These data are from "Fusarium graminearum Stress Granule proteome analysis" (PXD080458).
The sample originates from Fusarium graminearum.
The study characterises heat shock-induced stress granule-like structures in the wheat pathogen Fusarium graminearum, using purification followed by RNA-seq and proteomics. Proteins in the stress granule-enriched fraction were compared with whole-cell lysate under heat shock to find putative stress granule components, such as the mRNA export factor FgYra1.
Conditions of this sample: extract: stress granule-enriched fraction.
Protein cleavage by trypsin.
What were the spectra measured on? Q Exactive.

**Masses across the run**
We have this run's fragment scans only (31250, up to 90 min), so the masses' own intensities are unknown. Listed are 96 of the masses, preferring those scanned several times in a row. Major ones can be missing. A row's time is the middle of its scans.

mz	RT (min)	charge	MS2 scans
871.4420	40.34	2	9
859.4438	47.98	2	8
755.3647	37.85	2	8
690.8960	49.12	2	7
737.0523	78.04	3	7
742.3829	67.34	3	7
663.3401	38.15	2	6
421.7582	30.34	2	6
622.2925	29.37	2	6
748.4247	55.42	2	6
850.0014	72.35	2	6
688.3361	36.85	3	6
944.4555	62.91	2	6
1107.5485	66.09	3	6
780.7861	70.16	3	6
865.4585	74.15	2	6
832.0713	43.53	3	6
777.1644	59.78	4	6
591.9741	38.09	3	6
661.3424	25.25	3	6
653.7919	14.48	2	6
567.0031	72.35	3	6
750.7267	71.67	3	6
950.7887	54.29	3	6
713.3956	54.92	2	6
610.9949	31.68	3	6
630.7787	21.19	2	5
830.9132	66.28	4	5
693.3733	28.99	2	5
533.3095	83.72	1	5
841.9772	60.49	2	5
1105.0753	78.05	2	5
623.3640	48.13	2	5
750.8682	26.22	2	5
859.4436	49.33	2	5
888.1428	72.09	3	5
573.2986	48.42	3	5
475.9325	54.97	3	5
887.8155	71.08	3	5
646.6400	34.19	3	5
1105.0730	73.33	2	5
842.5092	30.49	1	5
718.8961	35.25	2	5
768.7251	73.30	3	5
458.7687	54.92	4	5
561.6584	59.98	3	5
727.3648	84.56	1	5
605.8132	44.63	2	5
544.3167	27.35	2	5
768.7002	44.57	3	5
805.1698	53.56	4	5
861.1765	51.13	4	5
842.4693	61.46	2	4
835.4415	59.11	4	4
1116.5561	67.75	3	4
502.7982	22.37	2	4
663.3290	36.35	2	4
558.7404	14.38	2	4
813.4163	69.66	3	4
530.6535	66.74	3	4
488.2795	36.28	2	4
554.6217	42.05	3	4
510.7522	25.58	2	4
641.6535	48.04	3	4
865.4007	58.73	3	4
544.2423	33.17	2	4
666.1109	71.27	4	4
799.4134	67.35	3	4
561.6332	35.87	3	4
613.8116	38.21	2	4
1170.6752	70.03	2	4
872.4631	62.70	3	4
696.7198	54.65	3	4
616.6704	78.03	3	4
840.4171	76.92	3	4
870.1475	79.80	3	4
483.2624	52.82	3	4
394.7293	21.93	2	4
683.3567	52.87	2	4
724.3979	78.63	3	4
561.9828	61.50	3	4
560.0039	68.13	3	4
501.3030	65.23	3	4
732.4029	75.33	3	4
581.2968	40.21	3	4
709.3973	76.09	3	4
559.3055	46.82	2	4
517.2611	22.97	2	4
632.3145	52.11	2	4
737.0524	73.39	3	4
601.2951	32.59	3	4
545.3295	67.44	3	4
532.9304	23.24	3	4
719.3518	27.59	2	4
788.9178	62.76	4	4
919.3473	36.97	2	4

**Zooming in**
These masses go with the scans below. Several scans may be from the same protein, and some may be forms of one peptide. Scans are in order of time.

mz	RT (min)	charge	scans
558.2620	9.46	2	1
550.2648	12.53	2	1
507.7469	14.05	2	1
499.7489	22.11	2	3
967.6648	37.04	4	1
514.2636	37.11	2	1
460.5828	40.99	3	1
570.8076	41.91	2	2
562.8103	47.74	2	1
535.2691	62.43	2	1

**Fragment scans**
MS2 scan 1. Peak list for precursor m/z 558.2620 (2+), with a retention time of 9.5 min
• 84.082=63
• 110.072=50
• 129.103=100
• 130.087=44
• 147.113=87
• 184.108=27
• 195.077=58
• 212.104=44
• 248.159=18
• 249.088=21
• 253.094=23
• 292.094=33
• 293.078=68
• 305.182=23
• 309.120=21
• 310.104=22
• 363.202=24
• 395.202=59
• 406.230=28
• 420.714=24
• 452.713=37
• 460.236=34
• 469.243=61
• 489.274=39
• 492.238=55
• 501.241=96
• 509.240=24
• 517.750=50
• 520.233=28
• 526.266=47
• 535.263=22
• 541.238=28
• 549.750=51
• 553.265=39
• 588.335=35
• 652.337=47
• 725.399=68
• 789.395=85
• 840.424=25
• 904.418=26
Interpreted peaks:
y1 +K	147.113
y2 +T	248.159
y3 +G	305.182
y4 +T	406.230
y5 +M(ox)	553.265
y6 +V	652.337
y7 +H	789.395
y7(2+)	395.202
y8 +D	904.418
y8(2+)	452.713
y9(2+) +P	501.241
b2 +NP	212.104
y1-H2O	129.103
y1-NH3	130.087
y5-H2O	535.263
y6-CH4SO	588.335
y7-CH4SO	725.399
y7-CH4SO(2+)	363.202
y8-CH4SO	840.424
y8-CH4SO(2+)	420.714
y9-CH4SO(2+)	469.243
y9-H2O(2+)	492.238
b2-NH3	195.077
b3-H2O	309.120
b3-NH3	310.104
a2	184.108
precursor-CH4SO(2+)	526.266
precursor-NH3(2+)	549.750
internal DH	253.094
imm. K-NH3	84.082
imm. H	110.072
Putative peptide: NPDHVM(ox)TGTK
Certainty: 99%
Protein: Translation initiation factor IF2/IF5 domain-containing protein (FUG_LOCUS179050, A0A2H3GNT0, Gibberella zeae)

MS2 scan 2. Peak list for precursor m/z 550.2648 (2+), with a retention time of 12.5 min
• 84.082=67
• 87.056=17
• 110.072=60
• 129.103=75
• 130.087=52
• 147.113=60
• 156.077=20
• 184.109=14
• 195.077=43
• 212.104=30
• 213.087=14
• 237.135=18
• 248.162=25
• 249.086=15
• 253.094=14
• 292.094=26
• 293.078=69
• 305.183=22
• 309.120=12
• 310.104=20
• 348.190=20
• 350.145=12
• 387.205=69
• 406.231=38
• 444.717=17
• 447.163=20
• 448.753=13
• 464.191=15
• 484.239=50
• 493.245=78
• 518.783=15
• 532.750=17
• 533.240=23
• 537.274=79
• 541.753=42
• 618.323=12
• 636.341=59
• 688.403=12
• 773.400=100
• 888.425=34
Relative to scan 1, this peptide measures about 15.99 Da lighter. Shared peaks include scan 1's b2, y1, y2, y3 and y4. Moved by the same mass, divided by the ion's charge: that scan's y5 to 537.274, y6 to 636.341, y7 to 773.400, y7(2+) to 387.205, y8 to 888.425.
Interpreted peaks:
y1 +K	147.113
y2 +T	248.162
y3 +G	305.183
y4 +T	406.231
y5 +M	537.274
y6 +V	636.341
y7 +H	773.400
y7(2+)	387.205
y8 +D	888.425
y8(2+)	444.717
y9(2+) +P	493.245
b2 +NP	212.104
b4 +DH	464.191
y1-H2O	129.103
y1-NH3	130.087
y9-H2O(2+)	484.239
b2-NH3	195.077
b3-H2O	309.120
b3-NH3	310.104
b4-NH3	447.163
a1	87.056
a2	184.109
precursor-NH3(2+)	541.753
internal PD	213.087
internal HV	237.135
internal DH	253.094
internal PDH	350.145
imm. K-NH3	84.082
imm. H	110.072
Putative peptide: NPDHVMTGTK
Certainty: 99%
Protein: Translation initiation factor IF2/IF5 domain-containing protein (FUG_LOCUS179050, A0A2H3GNT0, Gibberella zeae)

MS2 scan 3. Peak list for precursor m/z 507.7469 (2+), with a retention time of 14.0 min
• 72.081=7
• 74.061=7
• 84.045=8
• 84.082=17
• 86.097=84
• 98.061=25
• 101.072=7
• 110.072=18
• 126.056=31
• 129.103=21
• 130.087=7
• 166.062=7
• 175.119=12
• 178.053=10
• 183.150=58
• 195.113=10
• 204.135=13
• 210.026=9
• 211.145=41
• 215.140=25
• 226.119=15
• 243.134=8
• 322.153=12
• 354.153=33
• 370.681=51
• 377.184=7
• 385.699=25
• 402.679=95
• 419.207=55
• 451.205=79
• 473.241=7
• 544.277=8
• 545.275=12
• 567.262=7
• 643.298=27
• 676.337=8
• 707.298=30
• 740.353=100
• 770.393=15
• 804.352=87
Interpreted peaks:
y1 +R	175.119
y2 +M(ox)	322.153
y5 +PQC(cam)	707.298
y5(2+)	354.153
y6 +P	804.352
y6(2+)	402.679
y7(2+) +P	451.205
b2 +IP	211.145
y5-CH4SO	643.298
y6-CH4SO	740.353
y6-CH4SO(2+)	370.681
y7-CH4SO(2+)	419.207
a2	183.150
internal PP	195.113
internal PQ	226.119
imm. Q-NH3	84.045
imm. L/I	86.097
imm. Q	101.072
Putative peptide: IPPPQC(cam)M(ox)R
Certainty: 99%
Protein: Translation initiation factor IF2/IF5 domain-containing protein (FUG_LOCUS179050, A0A2H3GNT0, Gibberella zeae)

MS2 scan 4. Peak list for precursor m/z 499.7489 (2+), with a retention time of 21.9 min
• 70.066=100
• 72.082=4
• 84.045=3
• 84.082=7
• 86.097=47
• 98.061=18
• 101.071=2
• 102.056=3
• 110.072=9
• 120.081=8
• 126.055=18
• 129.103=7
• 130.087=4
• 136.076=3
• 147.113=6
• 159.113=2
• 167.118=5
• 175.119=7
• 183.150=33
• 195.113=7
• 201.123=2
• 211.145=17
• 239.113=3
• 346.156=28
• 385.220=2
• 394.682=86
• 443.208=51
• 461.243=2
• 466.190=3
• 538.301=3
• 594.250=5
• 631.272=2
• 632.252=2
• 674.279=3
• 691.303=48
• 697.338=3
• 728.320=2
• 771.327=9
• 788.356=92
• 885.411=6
Against scan 3, this peptide measures about 16.00 Da lighter. Recurring here: that scan's b2 and y1. Shifted by that mass, divided by the ion's charge: scan 3's y5 to 691.303, y5(2+) to 346.156, y6 to 788.356, y6(2+) to 394.682, y7(2+) to 443.208.
Interpreted peaks:
y1 +R	175.119
y3 +C(cam)M	466.190
y4 +Q	594.250
y5 +P	691.303
y5(2+)	346.156
y6 +P	788.356
y6(2+)	394.682
y7 +P	885.411
y7(2+)	443.208
b2 +IP	211.145
y5-NH3	674.279
y6-NH3	771.327
a2	183.150
internal PP-CO	167.118
internal PP	195.113
imm. P	70.066
imm. Q-NH3	84.045
imm. L/I	86.097
imm. Q	101.071
Putative peptide: IPPPQC(cam)MR
Certainty: 99%
Protein: Translation initiation factor IF2/IF5 domain-containing protein (FUG_LOCUS179050, A0A2H3GNT0, Gibberella zeae)

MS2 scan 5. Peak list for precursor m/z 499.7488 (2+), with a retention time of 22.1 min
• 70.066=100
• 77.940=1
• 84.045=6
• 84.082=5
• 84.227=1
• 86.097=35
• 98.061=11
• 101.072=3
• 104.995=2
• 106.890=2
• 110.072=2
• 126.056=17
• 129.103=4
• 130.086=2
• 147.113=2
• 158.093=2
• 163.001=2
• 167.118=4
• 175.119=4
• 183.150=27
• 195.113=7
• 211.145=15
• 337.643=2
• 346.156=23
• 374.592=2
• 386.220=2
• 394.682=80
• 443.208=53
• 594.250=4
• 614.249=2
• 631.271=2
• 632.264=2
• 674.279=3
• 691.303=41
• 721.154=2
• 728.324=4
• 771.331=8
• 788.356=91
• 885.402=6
The same precursor as scan 4 and at about the same time. Shared peaks include that scan's y1, y4, y5, y5(2+), y6, y6(2+), y7 and y7(2+).
Interpreted peaks:
y1 +R	175.119
y4 +QC(cam)M	594.250
y5 +P	691.303
y5(2+)	346.156
y6 +P	788.356
y6(2+)	394.682
y7 +P	885.402
y7(2+)	443.208
b2 +IP	211.145
y1-NH3	158.093
y5-NH3	674.279
y5-NH3(2+)	337.643
y6-NH3	771.331
a2	183.150
internal PP-CO	167.118
internal PP	195.113
imm. P	70.066
imm. Q-NH3	84.045
imm. L/I	86.097
imm. Q	101.072
Putative peptide: IPPPQC(cam)MR
Certainty: 99%
Protein: Translation initiation factor IF2/IF5 domain-containing protein (FUG_LOCUS179050, A0A2H3GNT0, Gibberella zeae)

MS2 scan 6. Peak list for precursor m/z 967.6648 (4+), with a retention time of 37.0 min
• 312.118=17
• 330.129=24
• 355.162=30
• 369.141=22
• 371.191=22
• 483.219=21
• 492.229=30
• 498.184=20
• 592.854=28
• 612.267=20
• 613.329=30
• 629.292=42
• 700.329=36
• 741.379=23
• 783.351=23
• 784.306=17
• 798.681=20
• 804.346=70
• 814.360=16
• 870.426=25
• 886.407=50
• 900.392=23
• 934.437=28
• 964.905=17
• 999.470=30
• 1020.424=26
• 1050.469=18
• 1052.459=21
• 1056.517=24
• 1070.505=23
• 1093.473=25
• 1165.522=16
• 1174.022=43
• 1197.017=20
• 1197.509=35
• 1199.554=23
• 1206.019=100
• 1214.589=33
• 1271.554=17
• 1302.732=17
Interpreted peaks:
y4	492.229
y5 +H	629.292
y6 +A	700.329
y7 +W	886.407
y9 +GI	1056.517
y11 +GT	1214.589
y14(2+) +M(ox)HE	814.360
y16(2+) +GD	900.392
y17(2+) +E	964.905
y19(2+) +EQ	1093.473
y21(2+) +PQ	1206.019
y21(3+)	804.346
b5	613.329
b7 +GA	741.379
b8 +E	870.426
b9 +E	999.470
b10 +A	1070.505
b11 +E	1199.554
y5-NH3	612.267
y18-NH3(2+)	1020.424
y21-CH4SO(2+)	1174.022
y21-H2O(2+)	1197.017
y21-NH3(2+)	1197.509
internal AEE	330.129
internal EPQ	355.162
internal ELQ	371.191
internal PQEQ	483.219
Putative peptide: LELQEGAEEAEEEPQEQEGDM(ox)HEGTGIWAHDETK
Certainty: 99%
Protein: Translation initiation factor IF2/IF5 domain-containing protein (FUG_LOCUS179050, A0A2H3GNT0, Gibberella zeae)

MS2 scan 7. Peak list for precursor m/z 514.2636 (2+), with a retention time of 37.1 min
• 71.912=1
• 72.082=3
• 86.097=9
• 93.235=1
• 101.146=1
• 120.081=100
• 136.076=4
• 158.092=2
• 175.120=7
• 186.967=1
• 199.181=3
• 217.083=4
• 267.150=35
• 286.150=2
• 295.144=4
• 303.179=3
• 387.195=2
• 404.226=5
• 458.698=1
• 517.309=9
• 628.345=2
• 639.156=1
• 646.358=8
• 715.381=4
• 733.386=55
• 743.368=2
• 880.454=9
Interpreted peaks:
y1 +R	175.120
y2 +Q	303.179
y3 +T	404.226
y4 +L	517.309
y5 +E	646.358
y6 +S	733.386
y7 +F	880.454
b2 +FF	295.144
y1-NH3	158.092
y2-NH3	286.150
y3-NH3	387.195
y5-H2O	628.345
y6-H2O	715.381
a2	267.150
internal SE	217.083
imm. L/I	86.097
imm. F	120.081
Putative peptide: FFSELTQR
Certainty: 99%
Protein: Translation initiation factor IF2/IF5 domain-containing protein (FUG_LOCUS179050, A0A2H3GNT0, Gibberella zeae)

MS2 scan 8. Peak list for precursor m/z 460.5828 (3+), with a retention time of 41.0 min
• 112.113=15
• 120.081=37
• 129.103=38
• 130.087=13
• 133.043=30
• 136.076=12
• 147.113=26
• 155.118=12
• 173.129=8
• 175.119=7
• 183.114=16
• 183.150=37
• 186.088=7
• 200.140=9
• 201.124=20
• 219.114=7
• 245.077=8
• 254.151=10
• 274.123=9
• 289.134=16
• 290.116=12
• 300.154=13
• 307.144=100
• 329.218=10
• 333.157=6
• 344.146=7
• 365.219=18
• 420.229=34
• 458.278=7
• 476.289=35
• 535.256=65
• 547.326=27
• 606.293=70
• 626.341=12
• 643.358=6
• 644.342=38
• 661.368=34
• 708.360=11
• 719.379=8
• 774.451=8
Interpreted peaks:
y1 +K	147.113
y2 +C(cam)	307.144
y3 +I	420.229
y4 +D	535.256
y5 +A	606.293
y6 +I	719.379
b3 +KTV	329.218
b4 +F	476.289
b5 +A	547.326
b6 +N	661.368
b7 +I	774.451
y1-H2O	129.103
y1-NH3	130.087
y2-H2O	289.134
y2-NH3	290.116
b4-H2O	458.278
b6-H2O	643.358
b6-NH3	644.342
internal TV-CO	173.129
internal TV-H2O	183.114
internal AN	186.088
internal TV	201.124
internal FA	219.114
internal IC(cam)	274.123
internal IAD	300.154
internal FAN	333.157
imm. F	120.081
imm. C(cam)	133.043
Putative peptide: KTVFANIADIC(cam)K
Certainty: 99%
Protein: Translation initiation factor IF2/IF5 domain-containing protein (FUG_LOCUS179050, A0A2H3GNT0, Gibberella zeae)

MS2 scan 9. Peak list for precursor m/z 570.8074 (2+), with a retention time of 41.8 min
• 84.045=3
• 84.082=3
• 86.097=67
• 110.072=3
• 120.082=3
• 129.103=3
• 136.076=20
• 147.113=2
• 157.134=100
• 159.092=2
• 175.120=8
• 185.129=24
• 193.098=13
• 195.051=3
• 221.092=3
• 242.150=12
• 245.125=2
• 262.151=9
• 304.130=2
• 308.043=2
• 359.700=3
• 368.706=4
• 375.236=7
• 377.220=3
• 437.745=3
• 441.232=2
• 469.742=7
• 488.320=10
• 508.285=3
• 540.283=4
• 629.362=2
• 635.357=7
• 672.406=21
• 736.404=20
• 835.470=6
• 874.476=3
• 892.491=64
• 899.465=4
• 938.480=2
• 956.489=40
Interpreted peaks:
y1 +R	175.120
y2 +S	262.151
y3 +L	375.236
y4 +L	488.320
y5 +M(ox)	635.357
y6 +T	736.404
y6(2+)	368.706
y7 +Y	899.465
y8 +G	956.489
b2 +AI	185.129
b3 +G	242.150
y2-NH3	245.125
y6-CH4SO	672.406
y6-H2O(2+)	359.700
y7-CH4SO	835.470
y7-H2O(2+)	441.232
y8-CH4SO	892.491
y8-H2O	938.480
y8-H2O(2+)	469.742
a2	157.134
internal GY-CO	193.098
internal GY	221.092
imm. L/I	86.097
imm. Y	136.076
Putative peptide: AIGYTM(ox)LLSR
Certainty: 99%
Protein: Translation initiation factor IF2/IF5 domain-containing protein (FUG_LOCUS179050, A0A2H3GNT0, Gibberella zeae)

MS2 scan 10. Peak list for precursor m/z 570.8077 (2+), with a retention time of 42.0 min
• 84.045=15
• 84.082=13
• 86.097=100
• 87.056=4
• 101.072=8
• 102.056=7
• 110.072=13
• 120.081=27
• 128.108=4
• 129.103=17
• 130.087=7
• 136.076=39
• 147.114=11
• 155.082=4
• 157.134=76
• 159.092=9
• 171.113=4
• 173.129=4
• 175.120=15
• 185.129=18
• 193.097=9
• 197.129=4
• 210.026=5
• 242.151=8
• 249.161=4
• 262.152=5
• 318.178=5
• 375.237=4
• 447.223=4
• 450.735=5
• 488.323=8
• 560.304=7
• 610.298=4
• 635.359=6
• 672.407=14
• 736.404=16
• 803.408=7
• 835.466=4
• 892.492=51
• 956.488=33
Same precursor as scan 9 and at about the same time. Shared peaks include that scan's b3, y1, y2, y3, y4, y5, y6 and y8.
Interpreted peaks:
y1 +R	175.120
y2 +S	262.152
y3 +L	375.237
y4 +L	488.323
y5 +M(ox)	635.359
y5(2+)	318.178
y6 +T	736.404
y8 +GY	956.488
b2 +AI	185.129
b3 +G	242.151
y6-CH4SO	672.407
y7-CH4SO	835.466
y8-CH4SO	892.492
a2	157.134
internal IG	171.113
imm. L/I	86.097
imm. Y	136.076
Putative peptide: AIGYTM(ox)LLSR
Certainty: 99%
Protein: Translation initiation factor IF2/IF5 domain-containing protein (FUG_LOCUS179050, A0A2H3GNT0, Gibberella zeae)

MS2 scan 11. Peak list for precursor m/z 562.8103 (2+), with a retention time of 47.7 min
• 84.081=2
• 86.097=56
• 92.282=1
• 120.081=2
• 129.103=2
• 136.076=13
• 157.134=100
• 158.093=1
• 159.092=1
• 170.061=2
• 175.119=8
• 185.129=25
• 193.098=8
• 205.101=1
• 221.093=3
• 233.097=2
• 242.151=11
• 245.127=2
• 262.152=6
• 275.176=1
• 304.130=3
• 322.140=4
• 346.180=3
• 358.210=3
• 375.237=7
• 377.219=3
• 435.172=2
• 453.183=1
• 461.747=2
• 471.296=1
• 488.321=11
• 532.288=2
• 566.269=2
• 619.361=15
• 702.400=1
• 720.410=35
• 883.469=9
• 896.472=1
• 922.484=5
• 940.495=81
Relative to scan 9, this peptide measures about 15.99 Da lighter. Shared peaks include that scan's b2, b3, y1, y2, y3 and y4. Shifted by that mass: scan 9's y5 to 619.361, y6 to 720.410, y7 to 883.469, y8 to 940.495.
Interpreted peaks:
y1 +R	175.119
y2 +S	262.152
y3 +L	375.237
y4 +L	488.321
y5 +M	619.361
y6 +T	720.410
y7 +Y	883.469
y8 +G	940.495
b2 +AI	185.129
b3 +G	242.151
y1-NH3	158.093
y2-NH3	245.127
y3-NH3	358.210
y4-NH3	471.296
y6-H2O	702.400
y8-H2O	922.484
y8-H2O(2+)	461.747
a2	157.134
internal GY-CO	193.098
internal TM-CO	205.101
internal GY	221.093
internal TM	233.097
internal GYT-H2O	304.130
internal GYT	322.140
internal TML	346.180
internal GYTM	453.183
imm. L/I	86.097
imm. Y	136.076
Putative peptide: AIGYTMLLSR
Certainty: 99%
Protein: Translation initiation factor IF2/IF5 domain-containing protein (FUG_LOCUS179050, A0A2H3GNT0, Gibberella zeae)

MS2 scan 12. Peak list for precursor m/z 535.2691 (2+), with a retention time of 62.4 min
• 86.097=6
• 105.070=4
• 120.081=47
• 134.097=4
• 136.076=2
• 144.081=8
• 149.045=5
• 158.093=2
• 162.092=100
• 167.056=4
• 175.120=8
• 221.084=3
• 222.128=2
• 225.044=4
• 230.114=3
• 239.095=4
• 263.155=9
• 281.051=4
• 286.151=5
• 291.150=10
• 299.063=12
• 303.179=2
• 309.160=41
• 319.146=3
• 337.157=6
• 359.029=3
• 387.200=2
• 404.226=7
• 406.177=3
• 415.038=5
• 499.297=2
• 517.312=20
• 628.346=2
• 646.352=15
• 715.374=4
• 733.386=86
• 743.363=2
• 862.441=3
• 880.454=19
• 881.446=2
Against scan 7, the neutral mass is about 42.01 Da heavier. Shared peaks include that scan's y1, y2, y3, y4, y5, y6 and y7. Moved by the same mass: scan 7's b2 to 337.157.
Interpreted peaks:
y1 +R	175.120
y2 +Q	303.179
y3 +T	404.226
y4 +L	517.312
y5 +E	646.352
y6 +S	733.386
y7 +F	880.454
b2 +(ac)-FF	337.157
y1-NH3	158.093
y2-NH3	286.151
y3-NH3	387.200
y4-H2O	499.297
y5-H2O	628.346
y6-H2O	715.374
y7-H2O	862.441
b2-H2O	319.146
b3-H2O	406.177
a1	162.092
a2	309.160
internal TQ	230.114
imm. L/I	86.097
imm. F	120.081
Putative peptide: (ac)-FFSELTQR
Certainty: 85%
Could also be: anything else (prob. 15%)
Protein: Translation initiation factor IF2/IF5 domain-containing protein (FUG_LOCUS179050, A0A2H3GNT0, Gibberella zeae)

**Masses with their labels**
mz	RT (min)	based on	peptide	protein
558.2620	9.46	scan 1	NPDHVM(ox)TGTK	Translation initiation factor IF2/IF5 domain-containing protein (A0A2H3GNT0)
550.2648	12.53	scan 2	NPDHVMTGTK	Translation initiation factor IF2/IF5 domain-containing protein (A0A2H3GNT0)
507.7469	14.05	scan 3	IPPPQC(cam)M(ox)R	Translation initiation factor IF2/IF5 domain-containing protein (A0A2H3GNT0)
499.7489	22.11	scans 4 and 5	IPPPQC(cam)MR	Translation initiation factor IF2/IF5 domain-containing protein (A0A2H3GNT0)
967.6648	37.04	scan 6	LELQEGAEEAEEEPQEQEGDM(ox)HEGTGIWAHDETK	Translation initiation factor IF2/IF5 domain-containing protein (A0A2H3GNT0)
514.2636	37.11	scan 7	FFSELTQR	Translation initiation factor IF2/IF5 domain-containing protein (A0A2H3GNT0)
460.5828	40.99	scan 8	KTVFANIADIC(cam)K	Translation initiation factor IF2/IF5 domain-containing protein (A0A2H3GNT0)
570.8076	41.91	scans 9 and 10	AIGYTM(ox)LLSR	Translation initiation factor IF2/IF5 domain-containing protein (A0A2H3GNT0)
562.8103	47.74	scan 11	AIGYTMLLSR	Translation initiation factor IF2/IF5 domain-containing protein (A0A2H3GNT0)
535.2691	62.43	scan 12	(ac)-FFSELTQR	Translation initiation factor IF2/IF5 domain-containing protein (A0A2H3GNT0)

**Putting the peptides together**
- Scans 1, 2, 3, 4, 5, 6, 7, 8, 9, 10, 11 and 12: 6 peptides of Translation initiation factor IF2/IF5 domain-containing protein (FUG_LOCUS179050, A0A2H3GNT0, Gibberella zeae). These scans cover residues 140-201, 205-212 and 217-228 of its 332 residues.